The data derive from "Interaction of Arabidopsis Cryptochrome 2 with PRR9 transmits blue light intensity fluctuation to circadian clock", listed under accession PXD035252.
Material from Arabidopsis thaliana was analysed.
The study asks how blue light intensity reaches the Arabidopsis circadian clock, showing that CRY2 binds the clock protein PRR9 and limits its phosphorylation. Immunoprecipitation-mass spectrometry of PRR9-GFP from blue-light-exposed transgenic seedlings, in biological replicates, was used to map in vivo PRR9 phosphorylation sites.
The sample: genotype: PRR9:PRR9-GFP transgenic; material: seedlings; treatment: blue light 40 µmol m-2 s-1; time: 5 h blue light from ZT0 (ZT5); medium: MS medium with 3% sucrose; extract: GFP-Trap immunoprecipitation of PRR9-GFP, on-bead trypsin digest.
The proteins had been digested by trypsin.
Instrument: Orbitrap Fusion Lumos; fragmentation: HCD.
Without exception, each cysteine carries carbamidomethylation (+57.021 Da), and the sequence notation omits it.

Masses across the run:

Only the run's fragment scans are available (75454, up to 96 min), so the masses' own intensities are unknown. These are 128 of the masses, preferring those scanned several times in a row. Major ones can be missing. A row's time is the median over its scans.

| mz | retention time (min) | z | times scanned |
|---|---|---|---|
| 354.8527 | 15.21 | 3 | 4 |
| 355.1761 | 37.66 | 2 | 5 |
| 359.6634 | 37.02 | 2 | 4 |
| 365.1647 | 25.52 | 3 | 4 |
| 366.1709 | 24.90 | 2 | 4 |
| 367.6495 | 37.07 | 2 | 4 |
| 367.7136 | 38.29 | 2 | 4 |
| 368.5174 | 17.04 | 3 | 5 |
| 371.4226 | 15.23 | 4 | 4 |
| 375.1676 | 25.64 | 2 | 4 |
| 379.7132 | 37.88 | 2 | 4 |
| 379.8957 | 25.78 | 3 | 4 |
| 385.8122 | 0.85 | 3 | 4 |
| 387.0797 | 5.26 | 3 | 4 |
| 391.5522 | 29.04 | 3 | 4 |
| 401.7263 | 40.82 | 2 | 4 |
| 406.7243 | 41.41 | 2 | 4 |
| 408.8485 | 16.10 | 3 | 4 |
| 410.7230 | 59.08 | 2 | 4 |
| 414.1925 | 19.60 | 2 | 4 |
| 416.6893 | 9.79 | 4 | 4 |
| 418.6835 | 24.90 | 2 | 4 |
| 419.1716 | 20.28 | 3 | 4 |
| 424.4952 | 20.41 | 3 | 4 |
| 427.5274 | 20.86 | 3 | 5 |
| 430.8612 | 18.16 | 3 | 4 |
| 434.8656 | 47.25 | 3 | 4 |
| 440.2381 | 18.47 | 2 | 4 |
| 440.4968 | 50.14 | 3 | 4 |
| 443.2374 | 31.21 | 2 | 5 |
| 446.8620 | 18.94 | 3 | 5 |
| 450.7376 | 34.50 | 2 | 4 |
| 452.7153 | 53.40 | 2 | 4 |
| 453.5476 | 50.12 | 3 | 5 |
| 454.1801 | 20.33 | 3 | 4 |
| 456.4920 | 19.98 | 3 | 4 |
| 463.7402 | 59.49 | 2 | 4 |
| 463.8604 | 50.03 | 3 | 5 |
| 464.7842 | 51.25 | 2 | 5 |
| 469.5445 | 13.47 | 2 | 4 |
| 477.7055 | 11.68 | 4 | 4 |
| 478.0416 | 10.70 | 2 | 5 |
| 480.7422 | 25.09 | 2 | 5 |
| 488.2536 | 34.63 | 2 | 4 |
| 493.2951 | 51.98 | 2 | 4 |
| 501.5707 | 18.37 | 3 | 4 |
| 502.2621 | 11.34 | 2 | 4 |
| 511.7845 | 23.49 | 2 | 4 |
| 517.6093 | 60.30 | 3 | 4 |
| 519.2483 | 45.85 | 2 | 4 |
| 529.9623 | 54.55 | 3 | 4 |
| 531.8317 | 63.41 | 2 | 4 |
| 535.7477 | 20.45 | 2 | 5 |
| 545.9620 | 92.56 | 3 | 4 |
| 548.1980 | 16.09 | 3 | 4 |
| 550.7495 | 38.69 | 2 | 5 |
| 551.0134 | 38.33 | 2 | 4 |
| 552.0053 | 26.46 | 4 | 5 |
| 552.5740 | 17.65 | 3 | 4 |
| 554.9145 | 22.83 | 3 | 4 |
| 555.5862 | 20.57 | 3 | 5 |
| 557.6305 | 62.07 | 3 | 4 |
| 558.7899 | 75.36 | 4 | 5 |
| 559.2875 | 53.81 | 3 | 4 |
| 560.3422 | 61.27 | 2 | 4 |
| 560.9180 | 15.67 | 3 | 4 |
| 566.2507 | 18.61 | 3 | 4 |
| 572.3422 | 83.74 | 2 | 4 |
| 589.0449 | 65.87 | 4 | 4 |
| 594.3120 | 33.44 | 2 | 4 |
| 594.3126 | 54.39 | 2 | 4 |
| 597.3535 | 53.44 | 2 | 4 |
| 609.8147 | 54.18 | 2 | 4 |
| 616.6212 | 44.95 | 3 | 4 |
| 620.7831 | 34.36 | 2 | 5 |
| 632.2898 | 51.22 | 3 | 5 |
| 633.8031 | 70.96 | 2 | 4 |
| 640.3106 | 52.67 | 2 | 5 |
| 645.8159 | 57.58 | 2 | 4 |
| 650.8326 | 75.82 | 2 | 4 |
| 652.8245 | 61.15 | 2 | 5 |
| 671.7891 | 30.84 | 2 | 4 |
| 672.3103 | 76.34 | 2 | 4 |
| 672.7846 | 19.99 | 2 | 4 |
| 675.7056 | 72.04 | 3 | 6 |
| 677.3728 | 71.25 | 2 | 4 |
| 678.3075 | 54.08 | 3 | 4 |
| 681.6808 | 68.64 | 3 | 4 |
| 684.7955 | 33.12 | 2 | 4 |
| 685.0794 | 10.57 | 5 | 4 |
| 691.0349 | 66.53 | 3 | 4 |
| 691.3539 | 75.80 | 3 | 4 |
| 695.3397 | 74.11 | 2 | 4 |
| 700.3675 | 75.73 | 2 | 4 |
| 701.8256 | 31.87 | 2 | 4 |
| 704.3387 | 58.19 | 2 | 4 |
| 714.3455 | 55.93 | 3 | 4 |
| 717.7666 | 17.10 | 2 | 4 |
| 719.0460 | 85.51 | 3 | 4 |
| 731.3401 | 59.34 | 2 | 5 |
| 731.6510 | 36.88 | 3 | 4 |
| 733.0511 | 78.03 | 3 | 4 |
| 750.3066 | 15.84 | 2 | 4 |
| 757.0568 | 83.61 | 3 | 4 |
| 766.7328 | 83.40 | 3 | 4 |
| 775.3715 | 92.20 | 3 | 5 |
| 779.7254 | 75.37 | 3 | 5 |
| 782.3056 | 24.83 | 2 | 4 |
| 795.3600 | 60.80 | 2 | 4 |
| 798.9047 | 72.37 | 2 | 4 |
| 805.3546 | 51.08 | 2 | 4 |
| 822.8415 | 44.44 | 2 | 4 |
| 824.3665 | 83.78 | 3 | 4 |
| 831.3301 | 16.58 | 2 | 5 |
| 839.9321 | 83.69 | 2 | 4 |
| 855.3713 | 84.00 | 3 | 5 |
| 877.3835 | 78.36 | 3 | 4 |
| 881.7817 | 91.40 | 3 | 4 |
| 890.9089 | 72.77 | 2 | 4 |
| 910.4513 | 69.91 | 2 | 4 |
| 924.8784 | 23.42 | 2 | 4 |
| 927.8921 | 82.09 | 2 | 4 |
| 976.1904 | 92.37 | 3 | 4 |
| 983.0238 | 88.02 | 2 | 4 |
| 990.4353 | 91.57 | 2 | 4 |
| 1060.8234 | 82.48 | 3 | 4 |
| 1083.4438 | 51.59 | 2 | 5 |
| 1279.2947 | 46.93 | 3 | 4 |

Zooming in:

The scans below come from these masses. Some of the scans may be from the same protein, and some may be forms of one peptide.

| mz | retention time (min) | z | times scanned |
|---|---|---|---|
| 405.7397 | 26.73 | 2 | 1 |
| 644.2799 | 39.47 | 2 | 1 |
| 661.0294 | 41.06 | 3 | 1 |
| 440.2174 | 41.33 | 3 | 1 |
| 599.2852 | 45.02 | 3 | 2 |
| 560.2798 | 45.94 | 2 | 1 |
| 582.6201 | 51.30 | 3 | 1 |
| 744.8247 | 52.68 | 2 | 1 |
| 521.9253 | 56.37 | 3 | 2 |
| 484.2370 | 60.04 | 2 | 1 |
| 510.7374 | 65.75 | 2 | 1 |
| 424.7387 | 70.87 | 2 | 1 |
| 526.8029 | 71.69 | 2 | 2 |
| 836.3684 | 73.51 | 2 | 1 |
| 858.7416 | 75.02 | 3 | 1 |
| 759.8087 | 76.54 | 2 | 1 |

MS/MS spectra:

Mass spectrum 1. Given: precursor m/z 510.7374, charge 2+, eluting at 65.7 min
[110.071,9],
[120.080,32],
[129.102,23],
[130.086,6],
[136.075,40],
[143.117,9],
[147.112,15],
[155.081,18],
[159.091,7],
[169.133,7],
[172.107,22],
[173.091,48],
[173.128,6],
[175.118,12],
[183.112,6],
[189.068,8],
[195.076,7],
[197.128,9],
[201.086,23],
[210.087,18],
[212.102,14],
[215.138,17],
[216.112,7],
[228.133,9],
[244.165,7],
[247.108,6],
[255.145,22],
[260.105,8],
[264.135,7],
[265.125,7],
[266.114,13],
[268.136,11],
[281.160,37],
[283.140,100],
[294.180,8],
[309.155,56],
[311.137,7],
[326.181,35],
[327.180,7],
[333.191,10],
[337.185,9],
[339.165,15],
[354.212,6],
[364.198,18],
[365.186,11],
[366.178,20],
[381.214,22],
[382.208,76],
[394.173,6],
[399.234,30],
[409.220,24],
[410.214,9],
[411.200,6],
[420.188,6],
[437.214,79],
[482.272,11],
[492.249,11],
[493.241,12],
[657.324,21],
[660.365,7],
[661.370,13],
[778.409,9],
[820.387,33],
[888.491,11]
Possible sequences: {"AEYFESFK": 0.98}
Assigned peaks: 147.112 is y1 | 294.180 is y2 | 381.214 is y3 | 657.324 is y5 | 820.387 is y6 | 201.086 is b2 | 129.102 is y1-H2O | 130.086 is y1-NH3 | 492.249 is y4-H2O | 173.091 is a2 | 120.080 is imm. F | 136.075 is imm. Y

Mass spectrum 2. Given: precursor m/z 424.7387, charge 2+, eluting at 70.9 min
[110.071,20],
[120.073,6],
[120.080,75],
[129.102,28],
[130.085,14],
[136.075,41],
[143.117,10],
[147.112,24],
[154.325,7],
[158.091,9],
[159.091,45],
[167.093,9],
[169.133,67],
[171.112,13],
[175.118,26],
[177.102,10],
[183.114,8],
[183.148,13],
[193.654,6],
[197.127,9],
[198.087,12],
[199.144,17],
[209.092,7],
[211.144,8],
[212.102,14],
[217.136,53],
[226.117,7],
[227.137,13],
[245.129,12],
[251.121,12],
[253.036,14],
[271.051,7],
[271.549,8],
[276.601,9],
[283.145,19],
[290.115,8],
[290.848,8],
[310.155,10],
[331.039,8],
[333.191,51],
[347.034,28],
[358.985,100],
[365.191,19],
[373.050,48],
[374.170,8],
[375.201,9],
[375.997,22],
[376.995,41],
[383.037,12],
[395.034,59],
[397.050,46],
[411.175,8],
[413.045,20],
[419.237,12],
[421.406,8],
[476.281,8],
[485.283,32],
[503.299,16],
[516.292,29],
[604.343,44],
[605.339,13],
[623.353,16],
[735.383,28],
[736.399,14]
Possible sequences: {"IMTGLWK": 0.98}
Assigned peaks: 147.112 is y1 | 333.191 is y2 | 503.299 is y4 | 604.343 is y5 | 735.383 is y6 | 245.129 is b2 | 129.102 is y1-H2O | 130.085 is y1-NH3 | 485.283 is y4-H2O | 217.136 is a2 | 290.115 is int MTG | 159.091 is imm. W

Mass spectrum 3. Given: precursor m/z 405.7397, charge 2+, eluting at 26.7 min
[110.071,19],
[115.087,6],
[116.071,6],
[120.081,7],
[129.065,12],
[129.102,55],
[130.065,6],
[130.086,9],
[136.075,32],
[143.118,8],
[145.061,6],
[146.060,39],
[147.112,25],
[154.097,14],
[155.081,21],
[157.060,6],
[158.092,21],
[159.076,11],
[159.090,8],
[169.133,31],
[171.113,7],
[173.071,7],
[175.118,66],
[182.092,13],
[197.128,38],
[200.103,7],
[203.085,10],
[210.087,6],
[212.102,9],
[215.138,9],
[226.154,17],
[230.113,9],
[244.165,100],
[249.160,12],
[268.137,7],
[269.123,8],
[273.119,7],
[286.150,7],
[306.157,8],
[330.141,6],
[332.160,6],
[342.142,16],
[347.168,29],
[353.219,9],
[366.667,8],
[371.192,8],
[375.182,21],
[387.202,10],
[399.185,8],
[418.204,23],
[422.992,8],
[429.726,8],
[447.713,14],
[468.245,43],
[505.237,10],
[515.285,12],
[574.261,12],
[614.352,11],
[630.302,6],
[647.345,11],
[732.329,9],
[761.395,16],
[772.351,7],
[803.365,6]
Possible sequences: {"VPVGVDPK": 0.95}
Assigned peaks: 147.112 is y1 | 244.165 is y2 | 515.285 is y5 | 614.352 is y6 | 197.128 is b2 | 353.219 is b4 | 129.102 is y1-H2O | 130.086 is y1-NH3 | 226.154 is y2-H2O | 169.133 is a2 | 371.192 is int VGVD | 468.245 is int PVGVD

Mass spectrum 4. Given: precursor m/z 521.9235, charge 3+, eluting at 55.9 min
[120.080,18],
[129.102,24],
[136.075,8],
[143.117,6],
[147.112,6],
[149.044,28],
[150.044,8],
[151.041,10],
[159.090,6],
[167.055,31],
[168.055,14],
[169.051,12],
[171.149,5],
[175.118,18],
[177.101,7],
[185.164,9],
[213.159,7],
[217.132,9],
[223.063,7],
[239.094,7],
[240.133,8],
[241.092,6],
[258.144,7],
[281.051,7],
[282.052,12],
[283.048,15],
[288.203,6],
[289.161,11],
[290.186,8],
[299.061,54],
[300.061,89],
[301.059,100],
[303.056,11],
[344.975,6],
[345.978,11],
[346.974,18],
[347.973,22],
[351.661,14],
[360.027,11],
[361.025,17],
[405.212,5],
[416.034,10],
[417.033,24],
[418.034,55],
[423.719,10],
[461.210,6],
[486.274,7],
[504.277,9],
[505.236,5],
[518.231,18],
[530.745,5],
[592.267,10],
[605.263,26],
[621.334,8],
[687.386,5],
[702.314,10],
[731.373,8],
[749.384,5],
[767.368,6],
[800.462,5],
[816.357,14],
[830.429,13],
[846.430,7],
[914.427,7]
Possible sequences: {"EKFVPFGGPSGGDGGR": 0.99}
Assigned peaks: 175.118 is y1 | 289.161 is y3 | 461.210 is y5 | 518.231 is y6 | 605.263 is y7 | 702.314 is y8 | 351.661 is y8++ | 816.357 is y10 | 530.745 is y12++ | 258.144 is b2 | 405.212 is b3 | 504.277 is b4 | 240.133 is b2-H2O | 486.274 is b4-H2O | 731.373 is b6-NH3 | 120.080 is imm. F

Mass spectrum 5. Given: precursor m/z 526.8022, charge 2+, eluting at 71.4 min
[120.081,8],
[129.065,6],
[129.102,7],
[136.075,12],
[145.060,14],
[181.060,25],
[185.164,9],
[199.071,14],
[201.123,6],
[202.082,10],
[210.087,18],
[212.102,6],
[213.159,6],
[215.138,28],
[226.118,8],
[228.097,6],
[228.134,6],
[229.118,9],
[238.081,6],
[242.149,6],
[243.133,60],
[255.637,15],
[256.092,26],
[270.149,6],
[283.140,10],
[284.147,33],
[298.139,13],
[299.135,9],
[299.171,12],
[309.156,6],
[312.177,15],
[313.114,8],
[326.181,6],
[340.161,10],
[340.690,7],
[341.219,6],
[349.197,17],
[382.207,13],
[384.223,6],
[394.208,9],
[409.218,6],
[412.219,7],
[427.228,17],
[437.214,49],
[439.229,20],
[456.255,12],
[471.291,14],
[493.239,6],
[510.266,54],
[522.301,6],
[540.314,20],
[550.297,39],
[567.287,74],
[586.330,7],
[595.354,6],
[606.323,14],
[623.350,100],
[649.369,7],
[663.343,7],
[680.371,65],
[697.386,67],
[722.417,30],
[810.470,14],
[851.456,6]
Possible sequences: {"LEIPEGPLGK": 0.90}
Assigned peaks: 471.291 is y5 | 697.386 is y7 | 349.197 is y7++ | 810.470 is y8 | 243.133 is b2 | 129.102 is y1-H2O | 215.138 is a2

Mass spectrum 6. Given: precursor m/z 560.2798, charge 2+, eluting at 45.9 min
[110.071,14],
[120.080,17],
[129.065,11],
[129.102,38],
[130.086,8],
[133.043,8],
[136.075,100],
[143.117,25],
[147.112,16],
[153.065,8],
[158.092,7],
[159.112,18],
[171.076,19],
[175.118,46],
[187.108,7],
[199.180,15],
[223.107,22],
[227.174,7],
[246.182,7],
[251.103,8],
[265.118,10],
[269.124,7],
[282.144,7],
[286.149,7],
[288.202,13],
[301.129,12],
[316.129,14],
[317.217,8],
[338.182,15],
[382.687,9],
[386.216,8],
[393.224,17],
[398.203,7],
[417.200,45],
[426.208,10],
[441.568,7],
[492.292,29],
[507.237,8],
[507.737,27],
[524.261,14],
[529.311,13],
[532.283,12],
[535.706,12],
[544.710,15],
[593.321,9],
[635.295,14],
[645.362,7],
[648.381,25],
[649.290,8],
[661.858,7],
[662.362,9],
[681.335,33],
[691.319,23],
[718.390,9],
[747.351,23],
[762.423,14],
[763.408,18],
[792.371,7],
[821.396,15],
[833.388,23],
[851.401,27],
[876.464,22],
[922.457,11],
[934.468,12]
Possible sequences: {"AGDGGNGVVAFR": 0.99}
Assigned peaks: 175.118 is y1 | 393.224 is y3 | 492.292 is y4 | 648.381 is y6 | 762.423 is y7 | 876.464 is y9 | 129.065 is b2 | 158.092 is y1-NH3 | 120.080 is imm. F

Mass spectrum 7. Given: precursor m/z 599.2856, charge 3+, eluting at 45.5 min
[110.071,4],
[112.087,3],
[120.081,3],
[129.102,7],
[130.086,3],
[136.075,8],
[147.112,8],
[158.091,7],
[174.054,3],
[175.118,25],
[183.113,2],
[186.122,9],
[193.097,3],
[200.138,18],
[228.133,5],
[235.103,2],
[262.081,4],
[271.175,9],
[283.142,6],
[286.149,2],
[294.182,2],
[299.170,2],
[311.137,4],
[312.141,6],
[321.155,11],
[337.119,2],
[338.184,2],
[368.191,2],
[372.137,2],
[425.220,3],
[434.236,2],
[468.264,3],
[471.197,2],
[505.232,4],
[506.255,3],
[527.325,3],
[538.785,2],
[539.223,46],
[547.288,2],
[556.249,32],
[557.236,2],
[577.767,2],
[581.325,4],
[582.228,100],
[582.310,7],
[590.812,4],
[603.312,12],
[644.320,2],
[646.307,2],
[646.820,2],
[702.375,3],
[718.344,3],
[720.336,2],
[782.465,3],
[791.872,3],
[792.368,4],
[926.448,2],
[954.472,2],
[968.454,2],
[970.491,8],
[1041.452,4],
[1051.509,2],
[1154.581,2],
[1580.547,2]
Possible sequences: {"NVSGFHLDAHDQVSGGR": 0.90}
Assigned peaks: 175.118 is y1 | 603.312 is y6 | 718.344 is y7 | 926.448 is y9 | 1041.452 is y10 | 577.767 is y11++ | 646.307 is y12++ | 791.872 is y15++ | 505.232 is b5 | 158.091 is y1-NH3 | 283.142 is b3-H2O | 186.122 is a2 | 110.071 is imm. H | 112.087 is imm. R-NH3 | 120.081 is imm. F | 792.368 is y15++ isotope

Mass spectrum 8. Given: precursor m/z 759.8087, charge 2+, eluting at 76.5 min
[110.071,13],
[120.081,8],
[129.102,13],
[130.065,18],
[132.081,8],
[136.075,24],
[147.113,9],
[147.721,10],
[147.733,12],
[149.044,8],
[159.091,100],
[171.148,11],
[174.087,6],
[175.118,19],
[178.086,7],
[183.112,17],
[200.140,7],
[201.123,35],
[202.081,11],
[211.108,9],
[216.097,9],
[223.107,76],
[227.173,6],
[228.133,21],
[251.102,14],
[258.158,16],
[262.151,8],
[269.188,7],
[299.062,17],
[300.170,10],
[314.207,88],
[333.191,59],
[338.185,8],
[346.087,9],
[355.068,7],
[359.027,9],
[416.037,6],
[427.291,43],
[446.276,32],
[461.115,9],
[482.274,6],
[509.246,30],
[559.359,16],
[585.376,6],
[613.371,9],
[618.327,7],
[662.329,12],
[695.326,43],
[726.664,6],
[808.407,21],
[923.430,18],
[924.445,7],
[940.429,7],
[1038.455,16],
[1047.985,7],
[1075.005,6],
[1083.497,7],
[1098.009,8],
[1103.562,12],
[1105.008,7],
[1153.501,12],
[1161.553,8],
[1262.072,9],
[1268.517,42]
Possible sequences: {"SYDDDDIWGNYR": 0.99}
Assigned peaks: 175.118 is y1 | 338.185 is y2 | 509.246 is y4 | 695.326 is y5 | 808.407 is y6 | 923.430 is y7 | 1038.455 is y8 | 1153.501 is y9 | 1268.517 is y10 | 251.102 is b2 | 223.107 is a2 | 346.087 is int DDD | 461.115 is int DDDD | 136.075 is imm. Y | 159.091 is imm. W

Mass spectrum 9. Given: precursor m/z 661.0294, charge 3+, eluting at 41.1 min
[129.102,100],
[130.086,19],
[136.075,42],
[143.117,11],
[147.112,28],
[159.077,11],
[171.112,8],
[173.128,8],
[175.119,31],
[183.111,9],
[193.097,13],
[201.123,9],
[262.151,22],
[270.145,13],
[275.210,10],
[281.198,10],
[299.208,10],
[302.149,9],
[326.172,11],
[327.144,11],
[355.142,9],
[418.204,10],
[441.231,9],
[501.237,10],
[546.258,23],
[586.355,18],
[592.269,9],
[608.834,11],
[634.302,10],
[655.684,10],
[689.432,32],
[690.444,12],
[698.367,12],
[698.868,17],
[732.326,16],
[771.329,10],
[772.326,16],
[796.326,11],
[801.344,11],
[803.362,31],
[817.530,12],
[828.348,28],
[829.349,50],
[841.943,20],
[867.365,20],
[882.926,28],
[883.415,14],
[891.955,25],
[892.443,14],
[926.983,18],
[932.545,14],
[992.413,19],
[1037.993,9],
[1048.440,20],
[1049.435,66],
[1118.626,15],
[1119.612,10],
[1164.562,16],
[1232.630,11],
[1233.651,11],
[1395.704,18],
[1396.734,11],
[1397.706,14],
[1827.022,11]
Possible sequences: {"KAVSTVYNGEDKPGFLKK": 0.99}
Assigned peaks: 147.112 is y1 | 275.210 is y2 | 689.432 is y6 | 817.530 is y7 | 932.545 is y8 | 1118.626 is y10 | 1395.704 is y12 | 698.367 is y12++ | 841.943 is y15++ | 926.983 is y17++ | 299.208 is b3 | 586.355 is b6 | 1164.562 is b11 | 129.102 is y1-H2O | 130.086 is y1-NH3 | 183.111 is b2-NH3 | 281.198 is b3-H2O | 302.149 is int PGF | 136.075 is imm. Y | 698.868 is y12++ isotope

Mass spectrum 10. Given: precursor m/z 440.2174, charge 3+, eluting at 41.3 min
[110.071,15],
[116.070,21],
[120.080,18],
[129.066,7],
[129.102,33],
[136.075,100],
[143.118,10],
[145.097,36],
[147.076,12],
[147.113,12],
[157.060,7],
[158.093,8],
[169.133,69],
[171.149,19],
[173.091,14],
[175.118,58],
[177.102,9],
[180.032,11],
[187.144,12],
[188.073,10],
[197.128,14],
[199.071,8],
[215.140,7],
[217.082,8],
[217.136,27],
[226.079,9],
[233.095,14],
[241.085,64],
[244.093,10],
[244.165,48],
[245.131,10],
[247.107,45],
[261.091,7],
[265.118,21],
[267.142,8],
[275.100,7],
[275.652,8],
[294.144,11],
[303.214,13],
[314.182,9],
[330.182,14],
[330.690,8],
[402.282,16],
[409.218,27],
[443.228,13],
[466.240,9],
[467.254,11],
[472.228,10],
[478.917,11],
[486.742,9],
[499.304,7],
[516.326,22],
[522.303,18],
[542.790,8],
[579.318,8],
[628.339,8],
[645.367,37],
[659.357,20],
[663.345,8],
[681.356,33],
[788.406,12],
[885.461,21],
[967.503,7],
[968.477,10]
Possible sequences: {"TASSSPEHLSFR": 0.99}
Assigned peaks: 175.118 is y1 | 409.218 is y3 | 522.303 is y4 | 659.357 is y5 | 330.182 is y5++ | 788.406 is y6 | 885.461 is y7 | 443.228 is y7++ | 486.742 is y8++ | 173.091 is b2 | 158.093 is y1-NH3 | 145.097 is a2 | 110.071 is imm. H | 120.080 is imm. F

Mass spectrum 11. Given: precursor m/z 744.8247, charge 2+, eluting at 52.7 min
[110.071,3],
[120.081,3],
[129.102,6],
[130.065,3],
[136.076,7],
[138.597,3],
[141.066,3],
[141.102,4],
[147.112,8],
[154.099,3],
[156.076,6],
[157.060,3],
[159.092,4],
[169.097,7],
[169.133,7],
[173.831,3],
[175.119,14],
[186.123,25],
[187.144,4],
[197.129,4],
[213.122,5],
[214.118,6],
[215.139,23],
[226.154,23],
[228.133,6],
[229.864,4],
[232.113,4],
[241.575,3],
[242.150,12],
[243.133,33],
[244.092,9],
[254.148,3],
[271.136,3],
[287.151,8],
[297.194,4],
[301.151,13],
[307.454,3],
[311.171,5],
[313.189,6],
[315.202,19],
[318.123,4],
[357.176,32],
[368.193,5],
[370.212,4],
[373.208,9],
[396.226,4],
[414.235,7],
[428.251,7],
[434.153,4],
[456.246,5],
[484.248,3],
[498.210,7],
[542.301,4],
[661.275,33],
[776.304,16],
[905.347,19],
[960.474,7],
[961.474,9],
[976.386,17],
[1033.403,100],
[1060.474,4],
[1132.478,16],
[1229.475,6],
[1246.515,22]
Possible sequences: {"LENVGAEDYYCR": 0.99}
Assigned peaks: 175.119 is y1 | 498.210 is y3 | 661.275 is y4 | 776.304 is y5 | 905.347 is y6 | 976.386 is y7 | 1033.403 is y8 | 1132.478 is y9 | 1246.515 is y10 | 243.133 is b2 | 357.176 is b3 | 456.246 is b4 | 318.123 is y2-NH3 | 215.139 is a2 | 428.251 is a4 | 186.123 is int NV-CO | 214.118 is int NV | 228.133 is int VGA | 244.092 is int EN | 136.076 is imm. Y

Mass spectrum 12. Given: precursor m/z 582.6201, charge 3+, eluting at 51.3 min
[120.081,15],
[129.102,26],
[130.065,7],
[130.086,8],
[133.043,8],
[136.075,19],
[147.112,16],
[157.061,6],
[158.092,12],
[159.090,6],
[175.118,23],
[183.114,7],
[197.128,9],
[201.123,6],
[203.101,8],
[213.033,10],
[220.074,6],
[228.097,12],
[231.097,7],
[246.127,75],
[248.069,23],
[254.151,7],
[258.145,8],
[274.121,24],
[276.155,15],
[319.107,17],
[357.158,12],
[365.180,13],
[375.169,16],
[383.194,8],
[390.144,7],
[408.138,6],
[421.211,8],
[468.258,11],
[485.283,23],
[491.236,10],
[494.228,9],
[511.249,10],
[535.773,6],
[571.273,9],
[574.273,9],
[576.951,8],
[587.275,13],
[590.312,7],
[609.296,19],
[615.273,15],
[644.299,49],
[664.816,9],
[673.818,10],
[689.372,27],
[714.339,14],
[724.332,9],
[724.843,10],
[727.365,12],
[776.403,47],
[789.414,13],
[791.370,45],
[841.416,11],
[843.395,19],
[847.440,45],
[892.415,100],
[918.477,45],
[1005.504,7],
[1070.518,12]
Possible sequences: {"QGLTEFTQNHNSIEK": 0.99}
Assigned peaks: 147.112 is y1 | 276.155 is y2 | 590.312 is y5 | 727.365 is y6 | 841.416 is y7 | 421.211 is y7++ | 1070.518 is y9 | 535.773 is y9++ | 609.296 is y10++ | 673.818 is y11++ | 724.332 is y12++ | 129.102 is y1-H2O | 130.086 is y1-NH3 | 258.145 is y2-H2O | 664.816 is y11-H2O++ | 383.194 is b4-NH3 | 511.249 is b5-H2O | 791.370 is b14-H2O++ | 158.092 is a2 | 576.951 is prec-NH3+++ | 120.081 is imm. F
Probable second peptide in the scan: CLTFGGPEER, 2+, precursor 583.27. Ions: 175.118 is y1 | 274.121 is b2 | 375.169 is b3 | 587.275 is y5 | 644.299 is y6 | 892.415 is y8

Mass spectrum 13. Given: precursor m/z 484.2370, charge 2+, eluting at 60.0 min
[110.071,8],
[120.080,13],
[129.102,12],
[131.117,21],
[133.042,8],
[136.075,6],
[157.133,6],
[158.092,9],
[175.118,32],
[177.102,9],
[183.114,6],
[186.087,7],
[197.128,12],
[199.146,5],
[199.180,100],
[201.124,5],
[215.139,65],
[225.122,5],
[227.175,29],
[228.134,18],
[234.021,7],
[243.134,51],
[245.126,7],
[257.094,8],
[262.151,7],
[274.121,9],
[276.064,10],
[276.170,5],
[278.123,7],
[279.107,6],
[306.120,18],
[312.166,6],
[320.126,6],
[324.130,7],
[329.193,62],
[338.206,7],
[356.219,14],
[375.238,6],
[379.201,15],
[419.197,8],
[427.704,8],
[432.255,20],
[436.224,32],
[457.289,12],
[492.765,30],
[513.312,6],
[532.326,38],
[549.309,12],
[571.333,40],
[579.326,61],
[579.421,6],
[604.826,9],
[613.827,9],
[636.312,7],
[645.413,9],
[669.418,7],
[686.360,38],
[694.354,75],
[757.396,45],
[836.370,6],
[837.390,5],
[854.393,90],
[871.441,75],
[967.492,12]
Possible sequences: {"ICDFGLSR": 0.98}
Assigned peaks: 175.118 is y1 | 262.151 is y2 | 375.238 is y3 | 432.255 is y4 | 579.326 is y5 | 694.354 is y6 | 854.393 is y7 | 274.121 is b2 | 158.092 is y1-NH3 | 245.126 is y2-NH3 | 836.370 is y7-H2O | 320.126 is int DFG | 120.080 is imm. F | 133.042 is imm. C(cam)
Probable second peptide in the scan: LIEILNADNKPGR, 3+, precursor 484.94. Ions: 227.175 is b2 | 329.193 is y3 | 356.219 is b3 | 457.289 is y4 | 571.333 is y5 | 686.360 is y6 | 757.396 is y7 | 871.441 is y8

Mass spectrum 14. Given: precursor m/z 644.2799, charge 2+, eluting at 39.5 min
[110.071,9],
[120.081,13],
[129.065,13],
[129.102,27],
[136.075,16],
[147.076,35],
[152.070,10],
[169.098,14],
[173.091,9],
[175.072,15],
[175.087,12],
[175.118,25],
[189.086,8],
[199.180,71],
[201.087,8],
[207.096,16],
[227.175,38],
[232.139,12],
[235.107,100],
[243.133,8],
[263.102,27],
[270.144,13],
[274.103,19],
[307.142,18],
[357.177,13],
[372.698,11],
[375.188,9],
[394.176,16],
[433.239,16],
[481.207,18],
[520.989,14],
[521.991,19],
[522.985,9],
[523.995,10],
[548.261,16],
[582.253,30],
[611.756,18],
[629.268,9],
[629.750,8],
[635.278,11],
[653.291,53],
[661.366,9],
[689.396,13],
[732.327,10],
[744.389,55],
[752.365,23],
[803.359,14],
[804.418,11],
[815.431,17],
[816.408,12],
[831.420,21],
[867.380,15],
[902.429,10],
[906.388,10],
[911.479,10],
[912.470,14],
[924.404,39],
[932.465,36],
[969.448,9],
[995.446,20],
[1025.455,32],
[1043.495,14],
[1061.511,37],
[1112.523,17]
Possible sequences: {"DFTGDVATSSCK": 0.99}
Assigned peaks: 307.142 is y2 | 394.176 is y3 | 481.207 is y4 | 582.253 is y5 | 653.291 is y6 | 752.365 is y7 | 867.380 is y8 | 924.404 is y9 | 1025.455 is y10 | 263.102 is b2 | 129.102 is y1-H2O | 906.388 is y9-H2O | 235.107 is a2 | 274.103 is int TGD | 120.081 is imm. F
Probable second peptide in the scan: LLETSPVDSQAK, 2+, precursor 644.34. Ions: 227.175 is b2 | 433.239 is y4 | 744.389 is y7 | 831.420 is y8 | 932.465 is y9 | 1061.511 is y10

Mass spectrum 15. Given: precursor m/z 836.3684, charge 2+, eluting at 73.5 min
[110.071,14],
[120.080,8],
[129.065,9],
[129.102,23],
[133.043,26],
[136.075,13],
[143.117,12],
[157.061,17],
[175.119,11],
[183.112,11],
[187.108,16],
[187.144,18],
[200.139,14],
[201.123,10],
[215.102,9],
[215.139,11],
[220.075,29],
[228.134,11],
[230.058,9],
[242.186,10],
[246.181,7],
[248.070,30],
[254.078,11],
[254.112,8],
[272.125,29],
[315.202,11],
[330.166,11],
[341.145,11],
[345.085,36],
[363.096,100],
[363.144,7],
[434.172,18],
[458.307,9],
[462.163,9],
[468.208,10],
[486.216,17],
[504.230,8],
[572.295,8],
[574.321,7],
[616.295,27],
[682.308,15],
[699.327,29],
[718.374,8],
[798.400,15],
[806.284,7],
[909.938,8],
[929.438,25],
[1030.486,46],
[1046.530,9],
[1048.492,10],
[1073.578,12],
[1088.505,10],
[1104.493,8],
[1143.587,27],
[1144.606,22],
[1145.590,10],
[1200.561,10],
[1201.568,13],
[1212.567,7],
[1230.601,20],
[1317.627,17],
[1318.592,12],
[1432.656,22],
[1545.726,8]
Possible sequences: unassigned

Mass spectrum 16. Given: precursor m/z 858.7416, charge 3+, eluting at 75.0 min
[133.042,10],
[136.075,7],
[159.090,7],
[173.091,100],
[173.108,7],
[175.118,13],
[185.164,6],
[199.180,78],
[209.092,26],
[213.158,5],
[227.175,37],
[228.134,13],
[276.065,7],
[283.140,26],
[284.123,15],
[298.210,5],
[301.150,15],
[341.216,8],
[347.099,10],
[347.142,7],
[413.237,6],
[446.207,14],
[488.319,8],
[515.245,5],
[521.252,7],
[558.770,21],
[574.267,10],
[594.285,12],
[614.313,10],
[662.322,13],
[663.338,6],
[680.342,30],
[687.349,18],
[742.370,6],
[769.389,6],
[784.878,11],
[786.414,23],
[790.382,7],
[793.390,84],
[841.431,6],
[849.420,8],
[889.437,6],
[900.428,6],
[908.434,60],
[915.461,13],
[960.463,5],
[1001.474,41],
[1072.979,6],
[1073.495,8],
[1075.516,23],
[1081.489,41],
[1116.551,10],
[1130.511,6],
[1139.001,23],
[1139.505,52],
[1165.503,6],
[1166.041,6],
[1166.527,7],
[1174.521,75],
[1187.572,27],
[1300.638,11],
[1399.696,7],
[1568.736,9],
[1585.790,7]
Possible sequences: {"LIADCWTEPEQRPSCNEILSR": 0.99}
Assigned peaks: 175.118 is y1 | 488.319 is y4 | 1075.516 is y9 | 680.342 is y11++ | 793.390 is y13++ | 908.434 is y15++ | 1001.474 is y16++ | 1081.489 is y17++ | 1139.001 is y18++ | 1174.521 is y19++ | 227.175 is b2 | 298.210 is b3 | 413.237 is b4 | 960.463 is y8-H2O | 1568.736 is y13-NH3 | 784.878 is y13-NH3++ | 1072.979 is y17-NH3++ | 199.180 is a2 | 276.065 is int DC | 347.099 is int ADC | 133.042 is imm. C(cam) | 159.090 is imm. W | 1139.505 is y18++ isotope

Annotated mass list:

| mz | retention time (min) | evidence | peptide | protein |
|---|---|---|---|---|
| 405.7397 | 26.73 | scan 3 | VPVGVDPK | At2g20280 |
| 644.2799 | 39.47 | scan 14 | DFTGDVATSSCK | F14P22.230 |
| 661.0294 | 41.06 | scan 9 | KAVSTVYNGEDKPGFLKK | STR4 |
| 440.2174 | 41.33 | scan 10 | TASSSPEHLSFR | F14P22.230 |
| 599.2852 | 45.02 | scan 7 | NVSGFHLDAHDQVSGGR | F14P22.230 |
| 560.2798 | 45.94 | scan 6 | AGDGGNGVVAFR | OBGL |
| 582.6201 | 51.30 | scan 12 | QGLTEFTQNHNSIEK | hypothetical protein (A0A7G2EAL5) |
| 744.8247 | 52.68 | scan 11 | LENVGAEDYYCR | EBS |
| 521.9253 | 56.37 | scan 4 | EKFVPFGGPSGGDGGR | OBGL |
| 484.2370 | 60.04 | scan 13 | ICDFGLSR | F14P22.230 |
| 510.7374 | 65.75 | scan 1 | AEYFESFK | CEL1 |
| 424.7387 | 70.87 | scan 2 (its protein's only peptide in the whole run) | IMTGLWK | UCRQ-1 (or a close relative) (rests on one peptide) |
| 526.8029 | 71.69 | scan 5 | LEIPEGPLGK | F14P22.230 |
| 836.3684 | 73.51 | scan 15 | unlabelled | - |
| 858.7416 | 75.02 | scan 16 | LIADCWTEPEQRPSCNEILSR | F14P22.230 |
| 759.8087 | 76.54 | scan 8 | SYDDDDIWGNYR | OBGL |

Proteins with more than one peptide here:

- Scans 4, 6 and 8: 3 peptides of GTP-binding protein OBGC, chloroplastic (OBGL, Q8L7L0). These scans cover residues 127-138, 220-231 and 233-248 of its 681 residues.
- Scans 5, 7, 10, 13, 14 and 16: 6 peptides of Uncharacterized protein F14P22.230 (F14P22.230, Q9M2F3). These scans cover residues 362-373, 389-400, 469-485, 699-706 and 777-807 of its 816 residues.